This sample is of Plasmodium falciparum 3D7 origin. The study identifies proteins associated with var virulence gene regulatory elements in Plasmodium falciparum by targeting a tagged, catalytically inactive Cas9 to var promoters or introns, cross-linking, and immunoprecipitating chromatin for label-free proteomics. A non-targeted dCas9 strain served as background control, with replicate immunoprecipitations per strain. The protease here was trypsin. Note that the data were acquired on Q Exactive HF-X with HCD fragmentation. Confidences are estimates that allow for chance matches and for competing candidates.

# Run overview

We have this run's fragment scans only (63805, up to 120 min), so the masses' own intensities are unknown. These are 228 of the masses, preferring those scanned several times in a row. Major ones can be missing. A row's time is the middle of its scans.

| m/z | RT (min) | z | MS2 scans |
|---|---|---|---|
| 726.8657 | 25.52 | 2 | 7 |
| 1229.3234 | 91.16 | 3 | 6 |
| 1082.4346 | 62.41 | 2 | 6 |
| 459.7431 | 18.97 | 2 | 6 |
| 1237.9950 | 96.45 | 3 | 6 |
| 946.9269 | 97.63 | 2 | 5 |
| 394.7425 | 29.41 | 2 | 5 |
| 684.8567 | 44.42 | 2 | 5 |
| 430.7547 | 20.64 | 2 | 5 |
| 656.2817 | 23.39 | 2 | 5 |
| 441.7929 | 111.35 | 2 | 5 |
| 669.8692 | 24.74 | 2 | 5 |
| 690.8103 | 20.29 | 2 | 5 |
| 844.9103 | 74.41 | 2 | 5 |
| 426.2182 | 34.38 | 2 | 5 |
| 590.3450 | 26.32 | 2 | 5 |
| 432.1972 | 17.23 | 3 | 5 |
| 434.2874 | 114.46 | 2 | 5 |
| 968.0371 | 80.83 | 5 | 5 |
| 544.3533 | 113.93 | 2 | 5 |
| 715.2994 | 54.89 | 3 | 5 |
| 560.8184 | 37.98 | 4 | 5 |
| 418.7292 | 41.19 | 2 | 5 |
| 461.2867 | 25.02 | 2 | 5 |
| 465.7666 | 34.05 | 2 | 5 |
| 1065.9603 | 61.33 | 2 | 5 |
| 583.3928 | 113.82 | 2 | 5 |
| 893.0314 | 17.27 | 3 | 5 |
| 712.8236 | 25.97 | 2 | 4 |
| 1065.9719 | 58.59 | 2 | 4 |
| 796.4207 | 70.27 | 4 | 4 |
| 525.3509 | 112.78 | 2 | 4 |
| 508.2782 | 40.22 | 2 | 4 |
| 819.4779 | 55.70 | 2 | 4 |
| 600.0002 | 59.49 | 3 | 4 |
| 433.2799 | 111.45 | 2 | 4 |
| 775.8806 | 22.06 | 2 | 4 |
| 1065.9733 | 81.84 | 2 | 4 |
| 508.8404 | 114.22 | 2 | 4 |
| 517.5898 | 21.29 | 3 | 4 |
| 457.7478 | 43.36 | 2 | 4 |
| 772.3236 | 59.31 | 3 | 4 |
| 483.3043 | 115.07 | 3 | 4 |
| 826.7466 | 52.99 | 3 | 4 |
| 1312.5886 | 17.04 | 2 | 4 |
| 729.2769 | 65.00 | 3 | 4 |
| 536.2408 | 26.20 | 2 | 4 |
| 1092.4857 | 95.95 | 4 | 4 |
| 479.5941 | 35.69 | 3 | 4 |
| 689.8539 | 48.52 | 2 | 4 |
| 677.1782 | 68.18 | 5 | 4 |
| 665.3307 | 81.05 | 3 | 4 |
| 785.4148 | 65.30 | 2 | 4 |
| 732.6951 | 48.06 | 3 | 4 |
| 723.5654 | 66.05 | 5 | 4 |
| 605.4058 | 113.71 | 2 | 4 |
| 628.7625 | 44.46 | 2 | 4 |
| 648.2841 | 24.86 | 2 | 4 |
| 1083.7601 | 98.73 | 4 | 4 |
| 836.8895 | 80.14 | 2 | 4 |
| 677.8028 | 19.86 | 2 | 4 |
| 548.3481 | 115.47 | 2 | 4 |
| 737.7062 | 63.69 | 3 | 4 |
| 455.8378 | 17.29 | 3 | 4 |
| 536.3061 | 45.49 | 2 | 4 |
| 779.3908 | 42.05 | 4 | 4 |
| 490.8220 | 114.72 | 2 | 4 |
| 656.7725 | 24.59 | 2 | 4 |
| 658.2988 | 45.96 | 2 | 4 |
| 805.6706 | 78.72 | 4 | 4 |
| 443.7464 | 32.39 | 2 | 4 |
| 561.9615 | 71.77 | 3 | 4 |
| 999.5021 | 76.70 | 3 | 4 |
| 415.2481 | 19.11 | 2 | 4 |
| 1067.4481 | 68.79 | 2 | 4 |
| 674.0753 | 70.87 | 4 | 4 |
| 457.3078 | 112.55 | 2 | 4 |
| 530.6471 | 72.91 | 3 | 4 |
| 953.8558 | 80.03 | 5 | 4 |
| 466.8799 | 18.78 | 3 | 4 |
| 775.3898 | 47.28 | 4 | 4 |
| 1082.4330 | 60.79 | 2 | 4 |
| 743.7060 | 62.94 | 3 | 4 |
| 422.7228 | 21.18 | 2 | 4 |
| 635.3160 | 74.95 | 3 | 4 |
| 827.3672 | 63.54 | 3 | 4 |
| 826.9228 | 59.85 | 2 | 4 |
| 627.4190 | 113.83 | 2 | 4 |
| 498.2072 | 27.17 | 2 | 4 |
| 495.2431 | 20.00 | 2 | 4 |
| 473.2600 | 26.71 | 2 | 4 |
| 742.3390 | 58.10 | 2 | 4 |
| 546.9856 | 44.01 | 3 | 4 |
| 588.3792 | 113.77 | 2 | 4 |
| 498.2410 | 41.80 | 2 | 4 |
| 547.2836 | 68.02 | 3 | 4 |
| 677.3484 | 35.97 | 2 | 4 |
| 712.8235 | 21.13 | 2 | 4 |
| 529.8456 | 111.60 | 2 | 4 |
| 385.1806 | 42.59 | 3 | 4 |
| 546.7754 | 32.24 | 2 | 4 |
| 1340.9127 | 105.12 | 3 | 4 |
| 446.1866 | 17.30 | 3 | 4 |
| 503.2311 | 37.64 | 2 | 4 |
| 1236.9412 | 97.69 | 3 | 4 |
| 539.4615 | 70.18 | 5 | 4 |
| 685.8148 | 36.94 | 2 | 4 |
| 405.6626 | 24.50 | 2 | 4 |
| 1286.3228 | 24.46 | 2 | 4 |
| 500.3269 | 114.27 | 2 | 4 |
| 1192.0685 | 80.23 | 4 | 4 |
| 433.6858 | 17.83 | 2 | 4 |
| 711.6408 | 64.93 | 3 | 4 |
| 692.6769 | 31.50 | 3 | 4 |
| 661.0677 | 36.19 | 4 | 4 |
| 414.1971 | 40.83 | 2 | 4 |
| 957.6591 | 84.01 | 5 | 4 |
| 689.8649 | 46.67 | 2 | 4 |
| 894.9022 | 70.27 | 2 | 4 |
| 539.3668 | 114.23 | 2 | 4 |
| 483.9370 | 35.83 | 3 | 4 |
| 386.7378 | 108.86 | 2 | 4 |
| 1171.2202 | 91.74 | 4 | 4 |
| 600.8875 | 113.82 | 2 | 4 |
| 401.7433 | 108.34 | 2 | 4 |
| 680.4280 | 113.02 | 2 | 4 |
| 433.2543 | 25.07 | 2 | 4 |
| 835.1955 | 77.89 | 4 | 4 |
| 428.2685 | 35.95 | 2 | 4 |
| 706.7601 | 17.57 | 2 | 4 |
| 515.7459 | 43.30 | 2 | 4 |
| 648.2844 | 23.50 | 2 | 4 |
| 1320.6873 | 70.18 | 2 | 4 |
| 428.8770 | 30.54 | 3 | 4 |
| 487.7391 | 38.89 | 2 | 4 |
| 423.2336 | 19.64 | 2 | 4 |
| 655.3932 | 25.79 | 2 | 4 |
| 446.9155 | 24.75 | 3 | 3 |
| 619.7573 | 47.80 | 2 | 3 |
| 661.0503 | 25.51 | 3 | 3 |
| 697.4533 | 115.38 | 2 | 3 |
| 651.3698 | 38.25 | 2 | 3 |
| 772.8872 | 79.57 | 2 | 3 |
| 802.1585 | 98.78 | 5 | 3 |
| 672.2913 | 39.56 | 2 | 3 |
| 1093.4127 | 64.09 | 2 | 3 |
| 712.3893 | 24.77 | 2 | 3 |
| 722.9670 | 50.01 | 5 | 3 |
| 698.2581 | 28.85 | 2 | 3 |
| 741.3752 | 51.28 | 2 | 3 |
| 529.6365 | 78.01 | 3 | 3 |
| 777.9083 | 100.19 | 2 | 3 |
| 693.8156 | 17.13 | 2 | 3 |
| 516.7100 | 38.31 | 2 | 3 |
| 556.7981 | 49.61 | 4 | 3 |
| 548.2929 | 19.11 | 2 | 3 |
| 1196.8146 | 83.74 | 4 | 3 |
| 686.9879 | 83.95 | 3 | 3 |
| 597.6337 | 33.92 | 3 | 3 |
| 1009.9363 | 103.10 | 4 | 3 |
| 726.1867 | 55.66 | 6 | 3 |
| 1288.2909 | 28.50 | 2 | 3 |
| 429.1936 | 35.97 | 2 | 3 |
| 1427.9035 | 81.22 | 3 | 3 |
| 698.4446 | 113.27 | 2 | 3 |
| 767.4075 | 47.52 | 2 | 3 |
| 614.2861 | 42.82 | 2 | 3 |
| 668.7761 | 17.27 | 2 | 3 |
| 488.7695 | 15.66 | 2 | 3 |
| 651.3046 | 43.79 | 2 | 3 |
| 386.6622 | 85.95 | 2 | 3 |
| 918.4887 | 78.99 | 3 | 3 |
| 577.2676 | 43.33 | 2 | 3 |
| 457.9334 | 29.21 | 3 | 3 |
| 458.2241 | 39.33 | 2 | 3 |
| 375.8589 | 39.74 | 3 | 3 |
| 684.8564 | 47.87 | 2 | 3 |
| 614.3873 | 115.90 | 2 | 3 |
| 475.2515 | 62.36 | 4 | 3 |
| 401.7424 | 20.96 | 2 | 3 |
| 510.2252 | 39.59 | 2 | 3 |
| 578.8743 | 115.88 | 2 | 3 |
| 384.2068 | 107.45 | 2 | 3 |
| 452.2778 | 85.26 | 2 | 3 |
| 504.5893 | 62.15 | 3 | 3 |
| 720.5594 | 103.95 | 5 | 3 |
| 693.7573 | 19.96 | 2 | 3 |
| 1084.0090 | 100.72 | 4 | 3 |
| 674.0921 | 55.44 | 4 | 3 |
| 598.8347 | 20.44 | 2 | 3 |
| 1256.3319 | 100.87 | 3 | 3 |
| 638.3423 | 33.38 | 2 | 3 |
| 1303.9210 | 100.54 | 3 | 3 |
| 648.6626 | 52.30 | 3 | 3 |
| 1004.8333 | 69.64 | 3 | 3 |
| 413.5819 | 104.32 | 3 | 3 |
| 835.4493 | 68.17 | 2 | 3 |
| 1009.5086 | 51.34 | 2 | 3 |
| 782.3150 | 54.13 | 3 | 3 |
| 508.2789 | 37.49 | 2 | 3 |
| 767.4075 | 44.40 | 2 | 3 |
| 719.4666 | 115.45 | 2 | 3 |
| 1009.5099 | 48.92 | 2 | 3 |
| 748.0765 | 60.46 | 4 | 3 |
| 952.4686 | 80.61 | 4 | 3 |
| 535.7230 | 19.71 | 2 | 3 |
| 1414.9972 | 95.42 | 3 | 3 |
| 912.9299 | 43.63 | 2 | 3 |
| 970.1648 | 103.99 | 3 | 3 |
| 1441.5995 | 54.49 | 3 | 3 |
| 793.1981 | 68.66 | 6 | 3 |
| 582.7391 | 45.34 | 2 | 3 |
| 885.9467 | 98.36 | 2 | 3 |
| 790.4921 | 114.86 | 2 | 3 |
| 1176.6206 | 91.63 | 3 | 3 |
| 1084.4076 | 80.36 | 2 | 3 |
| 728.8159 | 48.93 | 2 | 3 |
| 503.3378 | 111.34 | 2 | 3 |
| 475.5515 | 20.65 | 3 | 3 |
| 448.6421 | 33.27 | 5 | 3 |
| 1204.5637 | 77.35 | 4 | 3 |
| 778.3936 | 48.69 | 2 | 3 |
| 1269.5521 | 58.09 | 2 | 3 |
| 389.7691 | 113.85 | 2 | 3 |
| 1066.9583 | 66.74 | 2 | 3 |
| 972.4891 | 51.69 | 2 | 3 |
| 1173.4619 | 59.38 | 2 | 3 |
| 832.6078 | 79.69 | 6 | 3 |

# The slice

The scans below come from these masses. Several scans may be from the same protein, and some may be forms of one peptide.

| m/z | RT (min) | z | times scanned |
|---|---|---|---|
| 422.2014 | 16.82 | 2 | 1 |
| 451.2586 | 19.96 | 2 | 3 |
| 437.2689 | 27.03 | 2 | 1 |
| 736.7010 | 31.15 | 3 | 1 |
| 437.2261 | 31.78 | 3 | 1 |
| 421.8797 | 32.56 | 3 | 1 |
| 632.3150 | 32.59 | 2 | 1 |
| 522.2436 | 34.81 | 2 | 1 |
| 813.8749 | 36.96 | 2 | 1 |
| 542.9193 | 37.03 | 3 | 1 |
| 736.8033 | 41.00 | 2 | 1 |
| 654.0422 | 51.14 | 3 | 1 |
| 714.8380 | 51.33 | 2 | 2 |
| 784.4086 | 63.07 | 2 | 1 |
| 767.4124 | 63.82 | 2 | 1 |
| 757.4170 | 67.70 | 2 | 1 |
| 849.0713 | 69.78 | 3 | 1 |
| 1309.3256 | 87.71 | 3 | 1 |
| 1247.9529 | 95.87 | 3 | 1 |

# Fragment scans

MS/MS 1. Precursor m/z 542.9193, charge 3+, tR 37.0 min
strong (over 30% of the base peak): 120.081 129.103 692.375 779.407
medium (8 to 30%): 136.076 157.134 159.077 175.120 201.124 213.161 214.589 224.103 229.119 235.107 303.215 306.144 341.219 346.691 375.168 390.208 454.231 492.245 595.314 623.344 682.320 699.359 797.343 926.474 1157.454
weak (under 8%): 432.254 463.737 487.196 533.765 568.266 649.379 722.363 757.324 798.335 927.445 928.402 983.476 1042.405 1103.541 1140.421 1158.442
Fragment ions: 454.231 y4 | 568.266 y5 +N | 682.320 y6 +N | 797.343 y7 +D | 1042.405 y9 +NM | 1157.454 y10 +D | 757.324 y13++ +DLK | 229.119 b2 +LD | 699.359 b6 | 129.103 y1-H2O | 1140.421 y10-NH3 | 928.402 b8-NH3 | 201.124 a2 | 136.076 imm Y
First choice: LDLKDNMDNNGSYK
How sure: 99%
Other possibilities: none in contention
Source protein: Nucleosome assembly protein (PF3D7_0919000, Q8I2W3)

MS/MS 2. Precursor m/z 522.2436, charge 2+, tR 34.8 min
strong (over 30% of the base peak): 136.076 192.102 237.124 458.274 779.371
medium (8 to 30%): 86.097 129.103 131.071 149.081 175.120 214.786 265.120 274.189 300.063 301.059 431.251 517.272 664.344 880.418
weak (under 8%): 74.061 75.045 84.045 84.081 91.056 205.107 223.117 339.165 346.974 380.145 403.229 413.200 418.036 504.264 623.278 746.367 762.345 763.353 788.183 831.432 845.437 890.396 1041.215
Fragment ions: 175.120 y1 +R | 274.189 y2 +V | 403.229 y3 +E | 517.272 y4 +N | 664.344 y5 +F | 779.371 y6 +D | 880.418 y7 +T | 265.120 b2 +YT | 380.145 b3 +D | 762.345 y6-NH3 | 237.124 a2 | 74.061 imm T | 84.045 imm E-H2O | 136.076 imm Y
First choice: YTDFNEVR
How sure: 99%
Other possibilities: none in contention
Source protein: Dynamin-like protein (PF3D7_1145400, Q8IHR4)

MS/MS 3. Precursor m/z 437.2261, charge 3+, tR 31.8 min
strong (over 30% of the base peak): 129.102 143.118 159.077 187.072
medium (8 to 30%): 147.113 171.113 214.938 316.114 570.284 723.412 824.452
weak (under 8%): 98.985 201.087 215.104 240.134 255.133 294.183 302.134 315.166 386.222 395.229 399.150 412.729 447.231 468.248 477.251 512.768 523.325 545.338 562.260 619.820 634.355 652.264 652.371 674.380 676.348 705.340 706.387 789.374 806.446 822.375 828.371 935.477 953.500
Fragment ions: 147.113 y1 +K | 294.183 y2 +F | 395.229 y3 +T | 523.325 y4 +K | 652.371 y5 +E | 723.412 y6 +A | 824.452 y7 +T | 412.729 y7++ | 953.500 y8 +E | 477.251 y8++ | 512.768 y9++ +A | 570.284 y10++ +D | 619.820 y11++ +V | 171.113 b2 +AV | 129.102 y1-H2O | 634.355 y5-H2O | 806.446 y7-H2O | 935.477 y8-H2O | 468.248 y8-H2O++ | 143.118 a2 | 159.077 DA-CO internal | 187.072 DA internal | 201.087 AE internal | 215.104 VD internal | 302.134 AET internal | 316.114 DAE internal
First choice: AVDAETAEKTFK
How sure: 75%
Other possibilities: none in contention

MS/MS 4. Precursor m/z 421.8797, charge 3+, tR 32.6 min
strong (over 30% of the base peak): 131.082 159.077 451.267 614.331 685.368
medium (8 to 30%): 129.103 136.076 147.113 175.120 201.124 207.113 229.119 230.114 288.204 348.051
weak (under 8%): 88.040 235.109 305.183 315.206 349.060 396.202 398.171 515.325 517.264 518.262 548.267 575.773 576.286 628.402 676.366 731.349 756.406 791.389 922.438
Fragment ions: 147.113 y1 +K | 305.183 y3 +AS | 548.267 y6 +GAD | 676.366 y7 +K | 791.389 y8 +D | 396.202 y8++ | 922.438 y9 +M | 518.262 y10++ +L | 575.773 y11++ +D | 229.119 b2 +ID | 129.103 y1-H2O | 201.124 a2 | 88.040 imm D
First choice: IDLMDKGADASK
How sure: 90%
Other possibilities: none in contention
Source protein: Dynamin-like protein (PF3D7_1145400, Q8IHR4)

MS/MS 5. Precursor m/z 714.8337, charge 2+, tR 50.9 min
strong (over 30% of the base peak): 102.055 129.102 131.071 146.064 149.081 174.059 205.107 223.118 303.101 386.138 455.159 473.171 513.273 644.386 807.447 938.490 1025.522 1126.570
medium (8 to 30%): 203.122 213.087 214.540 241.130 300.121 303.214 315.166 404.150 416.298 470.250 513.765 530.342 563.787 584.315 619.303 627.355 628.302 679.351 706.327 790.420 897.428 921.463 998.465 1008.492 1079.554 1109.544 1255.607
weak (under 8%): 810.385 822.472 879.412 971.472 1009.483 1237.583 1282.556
Fragment ions: 303.214 y2 +RK | 416.298 y3 +L | 530.342 y4 +N | 644.386 y5 +N | 807.447 y6 +Y | 938.490 y7 +M | 1025.522 y8 +S | 1126.570 y9 +T | 563.787 y9++ | 1255.607 y10 +E | 174.059 b1 +[Acetyl]-M | 303.101 b2 +E | 404.150 b3 +T | 1282.556 b10 | 129.102 y1-H2O | 627.355 y5-NH3 | 790.420 y6-NH3 | 921.463 y7-NH3 | 1008.492 y8-NH3 | 1109.544 y9-NH3 | 619.303 y10-H2O++ | 386.138 b3-H2O | 473.171 b4-H2O | 146.064 a1 | 706.327 parent-NH3++ | 102.055 imm E
First choice: [Acetyl]-METSMYNNLRK
How sure: 99%
Other possibilities: none in contention
Source protein: Dynamin-like protein (PF3D7_1145400, Q8IHR4)

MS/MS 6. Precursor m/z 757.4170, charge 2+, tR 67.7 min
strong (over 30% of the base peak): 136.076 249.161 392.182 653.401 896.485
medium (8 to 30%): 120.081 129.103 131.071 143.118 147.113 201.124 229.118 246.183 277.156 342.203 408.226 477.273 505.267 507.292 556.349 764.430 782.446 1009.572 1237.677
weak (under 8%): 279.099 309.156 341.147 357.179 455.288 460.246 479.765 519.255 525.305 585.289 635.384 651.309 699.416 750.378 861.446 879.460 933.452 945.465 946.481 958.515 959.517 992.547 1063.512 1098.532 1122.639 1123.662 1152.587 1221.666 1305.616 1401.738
Fragment ions: 147.113 y1 +K | 246.183 y2 +V | 556.349 y5 +PNV | 653.401 y6 +P | 782.446 y7 +E | 896.485 y8 +N | 1009.572 y9 +L | 1237.677 y11 +DL | 277.156 b2 +LY | 392.182 b3 +D | 505.267 b4 +L | 861.446 b7 +LNE | 129.103 y1-H2O | 764.430 y7-H2O | 879.460 y8-NH3 | 992.547 y9-NH3 | 249.161 a2 | 477.273 a4 | 201.124 DL-CO internal | 229.118 DL internal | 279.099 YD internal | 309.156 PPN internal | 341.147 NEP internal | 342.203 DLL internal | 357.179 LNE internal | 408.226 PPNV internal | 507.292 PPNVV internal | 136.076 imm Y
First choice: LYDLLNEPPNVVK
How sure: 99%
Other possibilities: none in contention
Source protein: Dynamin-like protein (PF3D7_1145400, Q8IHR4)

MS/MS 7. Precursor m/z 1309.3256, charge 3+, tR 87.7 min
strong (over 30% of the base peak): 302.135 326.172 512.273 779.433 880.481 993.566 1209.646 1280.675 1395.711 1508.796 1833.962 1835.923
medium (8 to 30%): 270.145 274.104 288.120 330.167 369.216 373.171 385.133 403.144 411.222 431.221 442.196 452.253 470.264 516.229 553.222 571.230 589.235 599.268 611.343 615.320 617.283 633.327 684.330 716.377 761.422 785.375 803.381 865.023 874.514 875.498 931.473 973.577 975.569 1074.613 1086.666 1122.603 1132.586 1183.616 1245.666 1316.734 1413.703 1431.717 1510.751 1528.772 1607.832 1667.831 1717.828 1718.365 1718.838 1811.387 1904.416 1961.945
Fragment ions: nothing assigned
First choice: unassigned

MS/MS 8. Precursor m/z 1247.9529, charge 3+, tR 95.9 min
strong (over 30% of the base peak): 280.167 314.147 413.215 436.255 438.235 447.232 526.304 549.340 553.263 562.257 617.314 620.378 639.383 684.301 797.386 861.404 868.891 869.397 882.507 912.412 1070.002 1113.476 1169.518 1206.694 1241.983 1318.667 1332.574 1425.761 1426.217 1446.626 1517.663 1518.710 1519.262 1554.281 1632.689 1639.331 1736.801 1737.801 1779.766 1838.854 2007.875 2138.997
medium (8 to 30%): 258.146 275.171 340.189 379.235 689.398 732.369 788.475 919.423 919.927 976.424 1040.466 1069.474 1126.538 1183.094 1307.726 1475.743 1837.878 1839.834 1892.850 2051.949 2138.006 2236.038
Fragment ions: 275.171 y2 +QK | 438.235 y3 +Y | 553.263 y4 +D | 684.301 y5 +M | 797.386 y6 +L | 912.412 y7 +D | 1040.466 y8 +Q | 1169.518 y9 +E | 1332.574 y10 +Y | 1446.626 y11 +N | 1517.663 y12 +A | 1632.689 y13 +D | 1779.766 y14 +F | 1892.850 y15 +L | 2007.875 y16 +D | 314.147 b3 +ANQ | 413.215 b4 +V | 526.304 b5 +L | 639.383 b6 +L | 882.507 b8 +KD | 1206.694 b11 +PNI | 1307.726 b12 +T | 258.146 y2-NH3
First choice: ANQVLLKDPNITSINLDLFDANYEQDLMDYQK
How sure: 99%
Other possibilities: none in contention
Source protein: Dynamin-like protein (PF3D7_1145400, Q8IHR4)

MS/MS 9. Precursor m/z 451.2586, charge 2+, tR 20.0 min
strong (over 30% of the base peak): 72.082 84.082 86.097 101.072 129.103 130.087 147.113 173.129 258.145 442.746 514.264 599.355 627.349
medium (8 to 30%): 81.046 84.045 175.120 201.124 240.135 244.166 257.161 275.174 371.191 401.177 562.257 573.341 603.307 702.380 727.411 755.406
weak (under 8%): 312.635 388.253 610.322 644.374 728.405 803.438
Fragment ions: 147.113 y1 +K | 275.174 y2 +Q | 388.253 y3 +I | 401.177 b3 +RDE | 514.264 b4 +I | 627.349 b5 +I | 755.406 b6 +Q | 129.103 y1-H2O | 130.087 y1-NH3 | 257.161 y2-H2O | 258.145 y2-NH3 | 610.322 b5-NH3 | 599.355 a5 | 727.411 a6 | 442.746 parent-NH3++ | 84.045 imm E-H2O | 84.082 imm K-NH3 | 86.097 imm L/I | 101.072 imm Q
First choice: RDEIIQK
How sure: 65%
Other possibilities: none in contention
Source protein: Nucleosome assembly protein (PF3D7_0919000, Q8I2W3), if the peptide is right

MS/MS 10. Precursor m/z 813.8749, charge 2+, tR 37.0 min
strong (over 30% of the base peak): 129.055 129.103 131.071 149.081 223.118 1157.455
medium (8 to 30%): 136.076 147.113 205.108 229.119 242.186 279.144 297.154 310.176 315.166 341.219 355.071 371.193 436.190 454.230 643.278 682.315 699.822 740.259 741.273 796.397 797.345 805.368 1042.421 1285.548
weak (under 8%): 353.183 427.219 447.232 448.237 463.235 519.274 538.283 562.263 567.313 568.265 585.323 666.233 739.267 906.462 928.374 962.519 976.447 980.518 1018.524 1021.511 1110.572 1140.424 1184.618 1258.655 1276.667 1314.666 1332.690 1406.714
The same neutral mass as scan 1, in a different charge state and at about the same time. The peaks in common include scan 1's b2, y4, y5, y6, y7, y9 and y10.
Fragment ions: 147.113 y1 +K | 310.176 y2 +Y | 454.230 y4 +GS | 568.265 y5 +N | 682.315 y6 +N | 797.345 y7 +D | 928.374 y8 +M | 1042.421 y9 +N | 1157.455 y10 +D | 1285.548 y11 +K | 643.278 y11++ | 699.822 y12++ +L | 229.119 b2 +LD | 585.323 b5 +LKD | 129.103 y1-H2O | 1140.424 y10-NH3 | 567.313 b5-H2O | 805.368 parent-NH3++ | 136.076 imm Y
First choice: LDLKDNMDNNGSYK
How sure: 99%
Other possibilities: none in contention
Source protein: Nucleosome assembly protein (PF3D7_0919000, Q8I2W3)

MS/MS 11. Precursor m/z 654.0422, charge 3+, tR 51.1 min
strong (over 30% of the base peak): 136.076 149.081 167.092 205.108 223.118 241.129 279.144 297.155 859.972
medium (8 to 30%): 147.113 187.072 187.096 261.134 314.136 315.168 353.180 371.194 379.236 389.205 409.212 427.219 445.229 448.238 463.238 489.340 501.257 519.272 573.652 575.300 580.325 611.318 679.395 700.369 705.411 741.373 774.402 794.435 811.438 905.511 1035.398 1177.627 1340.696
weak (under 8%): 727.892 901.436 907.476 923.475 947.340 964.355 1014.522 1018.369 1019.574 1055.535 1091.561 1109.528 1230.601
Fragment ions: 147.113 y1 +K | 489.340 y4 +KLT | 705.411 y6 +TD | 1019.574 y9 +NSL | 1177.627 y11 +GT | 1340.696 y12 +Y | 811.438 y15++ +PAL | 859.972 y16++ +P | 573.652 y16+++ | 580.325 y11-H2O++ | 727.892 b14-NH3++ | 297.155 NSL-H2O internal | 315.168 NSL internal | 379.236 LPPA internal | 136.076 imm Y
First choice: KLPPALYGTNSLTDKLTK
How sure: 90%
Other possibilities: none in contention
Source protein: Dynamin-like protein (PF3D7_1145400, Q8IHR4)

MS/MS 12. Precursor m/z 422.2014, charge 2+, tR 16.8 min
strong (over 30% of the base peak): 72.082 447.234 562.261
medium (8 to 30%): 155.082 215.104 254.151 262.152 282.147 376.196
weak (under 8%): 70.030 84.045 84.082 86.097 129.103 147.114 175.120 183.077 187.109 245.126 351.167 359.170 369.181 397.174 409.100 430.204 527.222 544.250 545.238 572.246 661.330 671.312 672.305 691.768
Fragment ions: 175.120 y1 +R | 376.196 y3 +SN | 447.234 y4 +A | 562.261 y5 +D | 661.330 y6 +V | 183.077 b2 +AE[Dehydrated] | 282.147 b3 +V | 397.174 b4 +D | 359.170 y3-NH3 | 430.204 y4-NH3 | 544.250 y5-H2O | 545.238 y5-NH3 | 155.082 a2 | 254.151 a3 | 369.181 a4 | 187.109 VD-CO internal | 215.104 VD internal | 72.082 imm V
First choice: AE[Dehydrated]VDASNR
How sure: 85%
Other possibilities: none in contention
Source protein: EMP1 protein (A0A5P1A184)

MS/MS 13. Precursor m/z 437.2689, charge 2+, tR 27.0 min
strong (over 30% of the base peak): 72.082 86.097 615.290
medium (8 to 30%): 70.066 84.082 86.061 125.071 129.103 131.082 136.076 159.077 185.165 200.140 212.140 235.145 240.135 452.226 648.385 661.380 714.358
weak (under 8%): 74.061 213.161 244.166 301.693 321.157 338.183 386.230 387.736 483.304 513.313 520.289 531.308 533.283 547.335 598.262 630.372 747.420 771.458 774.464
Fragment ions: 244.166 y2 +PK | 547.335 y4 +RF | 661.380 y5 +N | 774.464 y6 +L | 387.736 y6++ | 213.161 b2 +VL | 483.304 b4 +NR | 630.372 b5 +F | 129.103 y1-H2O | 185.165 a2 | 531.308 LNRF internal | 70.066 imm P | 72.082 imm V | 84.082 imm K-NH3 | 86.097 imm L/I
First choice: VLNRFPK
How sure: 99%
Other possibilities: none in contention
Source protein: Dynamin-like protein (PF3D7_1145400, Q8IHR4)

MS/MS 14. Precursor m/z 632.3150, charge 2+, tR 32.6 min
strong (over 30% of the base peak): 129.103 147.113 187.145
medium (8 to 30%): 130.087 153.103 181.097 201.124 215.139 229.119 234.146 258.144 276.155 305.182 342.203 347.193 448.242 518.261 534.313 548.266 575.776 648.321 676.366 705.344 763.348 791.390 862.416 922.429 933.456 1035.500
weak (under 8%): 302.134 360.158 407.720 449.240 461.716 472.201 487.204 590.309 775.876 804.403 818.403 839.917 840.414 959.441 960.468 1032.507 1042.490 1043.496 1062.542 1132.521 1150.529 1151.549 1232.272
The same neutral mass as scan 4, at another charge and at about the same time. Recurring here: that scan's y1, y3, y6, y7, y8, y9, y10++ and y11++.
Fragment ions: 147.113 y1 +K | 234.146 y2 +S | 305.182 y3 +A | 548.266 y6 +GAD | 676.366 y7 +K | 791.390 y8 +D | 922.429 y9 +M | 461.716 y9++ | 1035.500 y10 +L | 518.261 y10++ | 1150.529 y11 +D | 575.776 y11++ | 229.119 b2 +ID | 342.203 b3 +L | 959.441 b9 | 129.103 y1-H2O | 130.087 y1-NH3 | 1132.521 y11-H2O | 201.124 a2 | 360.158 DLM internal
First choice: IDLMDKGADASK
How sure: 99%
Other possibilities: none in contention
Source protein: Dynamin-like protein (PF3D7_1145400, Q8IHR4)

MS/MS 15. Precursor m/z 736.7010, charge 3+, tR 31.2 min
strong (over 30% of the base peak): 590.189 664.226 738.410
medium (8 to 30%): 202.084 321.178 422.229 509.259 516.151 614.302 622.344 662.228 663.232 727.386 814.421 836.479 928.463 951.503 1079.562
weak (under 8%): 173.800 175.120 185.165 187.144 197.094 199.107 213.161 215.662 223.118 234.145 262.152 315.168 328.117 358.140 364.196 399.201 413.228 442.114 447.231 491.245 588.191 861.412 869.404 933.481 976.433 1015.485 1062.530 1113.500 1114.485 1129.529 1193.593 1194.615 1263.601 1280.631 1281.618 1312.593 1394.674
Fragment ions: 234.145 y2 +SK | 321.178 y3 +S | 422.229 y4 +T | 509.259 y5 +S | 622.344 y6 +L | 836.479 y8 +TL | 951.503 y9 +D | 1079.562 y10 +Q | 1193.593 y11 +N | 1280.631 y12 +S | 1394.674 y13 +N | 413.228 b3 +RQQ | 614.302 b5 +SN | 727.386 b6 +I | 364.196 b6++ | 814.421 b7 +S | 928.463 b8 +N | 1015.485 b9 +S | 1129.529 b10 +N | 491.245 y5-H2O | 933.481 y9-H2O | 1062.530 y10-NH3 | 1263.601 y12-NH3 | 399.201 b7-NH3++ | 315.168 SNI internal
First choice: RQQSNISNSNQDTLLSTSSK
How sure: 99%
Other possibilities: none in contention
Source protein: Dynamin-like protein (PF3D7_1145400, Q8IHR4)

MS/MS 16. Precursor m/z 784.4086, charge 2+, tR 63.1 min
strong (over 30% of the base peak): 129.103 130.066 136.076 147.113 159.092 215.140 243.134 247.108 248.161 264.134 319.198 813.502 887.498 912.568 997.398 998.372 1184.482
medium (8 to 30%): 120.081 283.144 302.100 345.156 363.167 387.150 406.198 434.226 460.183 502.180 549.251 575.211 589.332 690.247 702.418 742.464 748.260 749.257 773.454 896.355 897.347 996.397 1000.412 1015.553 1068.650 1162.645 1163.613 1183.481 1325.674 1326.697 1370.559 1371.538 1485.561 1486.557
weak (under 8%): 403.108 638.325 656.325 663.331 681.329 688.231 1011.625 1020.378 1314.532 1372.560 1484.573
Fragment ions: 147.113 y1 +K | 248.161 y2 +T | 319.198 y3 +A | 589.332 y6 +GNV | 702.418 y7 +L | 773.454 y8 +A | 887.498 y9 +N | 1015.553 y10 +Q | 243.134 b2 +LE | 406.198 b3 +Y | 681.329 b5 +FQ | 129.103 y1-H2O | 215.140 a2 | 120.081 imm F | 136.076 imm Y
First choice: LEYFQNALGNVATK
How sure: 99%
Other possibilities: none in contention
Source protein: Phospholipid or glycerol acyltransferase, putative (PF3D7_0914200, Q8I310)

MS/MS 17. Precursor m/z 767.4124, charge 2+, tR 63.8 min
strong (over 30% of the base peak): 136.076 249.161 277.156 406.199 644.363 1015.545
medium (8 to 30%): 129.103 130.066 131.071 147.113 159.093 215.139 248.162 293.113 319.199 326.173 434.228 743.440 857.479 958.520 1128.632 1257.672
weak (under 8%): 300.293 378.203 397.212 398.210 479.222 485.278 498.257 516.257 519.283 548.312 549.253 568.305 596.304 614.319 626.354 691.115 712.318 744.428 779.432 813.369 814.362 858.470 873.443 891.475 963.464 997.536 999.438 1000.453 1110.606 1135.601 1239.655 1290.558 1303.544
Fragment ions: 147.113 y1 +K | 248.162 y2 +T | 319.199 y3 +A | 434.228 y4 +D | 644.363 y6 +PL | 743.440 y7 +V | 857.479 y8 +N | 958.520 y9 +T | 1015.545 y10 +G | 1128.632 y11 +L | 1257.672 y12 +E | 277.156 b2 +LY | 406.199 b3 +E | 519.283 b4 +L | 129.103 y1-H2O | 626.354 y6-H2O | 997.536 y10-H2O | 1239.655 y12-H2O | 873.443 b8-NH3 | 249.161 a2 | 378.203 a3 | 293.113 YE internal | 326.173 PLD internal | 397.212 PLDA internal | 498.257 PLDAT internal | 136.076 imm Y
First choice: LYELGTNVPLDATK
How sure: 99%
Other possibilities: none in contention
Source protein: Dynamin-like protein (PF3D7_1145400, Q8IHR4)

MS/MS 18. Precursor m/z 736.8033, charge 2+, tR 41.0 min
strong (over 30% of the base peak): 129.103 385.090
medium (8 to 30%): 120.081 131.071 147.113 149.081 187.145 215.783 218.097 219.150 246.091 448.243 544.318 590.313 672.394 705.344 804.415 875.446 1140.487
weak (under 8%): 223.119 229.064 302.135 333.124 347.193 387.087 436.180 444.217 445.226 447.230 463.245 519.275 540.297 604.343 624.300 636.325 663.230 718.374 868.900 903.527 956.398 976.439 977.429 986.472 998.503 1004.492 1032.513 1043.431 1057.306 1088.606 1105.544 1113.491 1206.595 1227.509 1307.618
Fragment ions: 147.113 y1 +K | 956.398 y8 | 1043.431 y9 +S | 1140.487 y10 +P | 1227.509 y11 +S | 246.091 b2 +NM | 333.124 b3 +S | 129.103 y1-H2O | 229.064 b2-NH3 | 218.097 a2
First choice: NMSPSSMNTNMMK
How sure: 90%
Other possibilities: none in contention
Source protein: Dynamin-like protein (PF3D7_1145400, Q8IHR4)

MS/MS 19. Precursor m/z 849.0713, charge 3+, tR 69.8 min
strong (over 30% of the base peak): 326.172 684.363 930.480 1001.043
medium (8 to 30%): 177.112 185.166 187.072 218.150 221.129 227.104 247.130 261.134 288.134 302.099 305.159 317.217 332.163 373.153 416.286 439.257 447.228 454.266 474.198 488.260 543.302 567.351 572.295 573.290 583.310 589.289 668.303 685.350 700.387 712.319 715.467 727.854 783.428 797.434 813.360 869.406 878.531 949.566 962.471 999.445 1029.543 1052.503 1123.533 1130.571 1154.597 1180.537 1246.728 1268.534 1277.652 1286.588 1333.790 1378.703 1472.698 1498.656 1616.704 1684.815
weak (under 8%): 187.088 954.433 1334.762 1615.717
Fragment ions: nothing assigned
First choice: no peptide assigned

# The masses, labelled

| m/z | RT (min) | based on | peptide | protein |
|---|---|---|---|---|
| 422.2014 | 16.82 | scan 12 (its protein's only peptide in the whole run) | AE[Dehydrated]VDASNR | EMP1 protein (A0A5P1A184) (rests on one peptide) |
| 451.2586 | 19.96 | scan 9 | RDEIIQK (uncertain) | Nucleosome assembly protein (Q8I2W3), if the peptide is right |
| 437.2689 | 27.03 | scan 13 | VLNRFPK | Dynamin-like protein (Q8IHR4) |
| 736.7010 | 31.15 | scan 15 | RQQSNISNSNQDTLLSTSSK | Dynamin-like protein (Q8IHR4) |
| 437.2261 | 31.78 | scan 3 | AVDAETAEKTFK (uncertain) | - |
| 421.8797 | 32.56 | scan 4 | IDLMDKGADASK | Dynamin-like protein (Q8IHR4) |
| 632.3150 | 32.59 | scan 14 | IDLMDKGADASK | Dynamin-like protein (Q8IHR4) |
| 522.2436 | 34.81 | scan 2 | YTDFNEVR | Dynamin-like protein (Q8IHR4) |
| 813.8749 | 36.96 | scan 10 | LDLKDNMDNNGSYK | Nucleosome assembly protein (Q8I2W3) |
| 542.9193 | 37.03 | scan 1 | LDLKDNMDNNGSYK | Nucleosome assembly protein (Q8I2W3) |
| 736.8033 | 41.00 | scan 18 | NMSPSSMNTNMMK | Dynamin-like protein (Q8IHR4) |
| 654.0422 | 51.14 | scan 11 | KLPPALYGTNSLTDKLTK | Dynamin-like protein (Q8IHR4) |
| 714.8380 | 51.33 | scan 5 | [Acetyl]-METSMYNNLRK | Dynamin-like protein (Q8IHR4) |
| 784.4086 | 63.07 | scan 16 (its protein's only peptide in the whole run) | LEYFQNALGNVATK | Phospholipid or glycerol acyltransferase, putative (Q8I310) (rests on one peptide) |
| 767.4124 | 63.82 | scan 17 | LYELGTNVPLDATK | Dynamin-like protein (Q8IHR4) |
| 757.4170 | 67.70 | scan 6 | LYDLLNEPPNVVK | Dynamin-like protein (Q8IHR4) |
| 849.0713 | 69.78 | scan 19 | not assigned | - |
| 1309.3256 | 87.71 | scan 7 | not assigned | - |
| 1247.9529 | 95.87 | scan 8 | ANQVLLKDPNITSINLDLFDANYEQDLMDYQK | Dynamin-like protein (Q8IHR4) |

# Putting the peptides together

- Scans 2, 4, 5, 6, 8, 11, 13, 14, 15, 17 and 18: 10 peptides of Dynamin-like protein (PF3D7_1145400, Q8IHR4). These scans cover residues 1-11, 95-102, 213-224, 273-290, 318-331, 457-463, 554-573, 672-684, 699-730 and 778-790 of its 837 residues.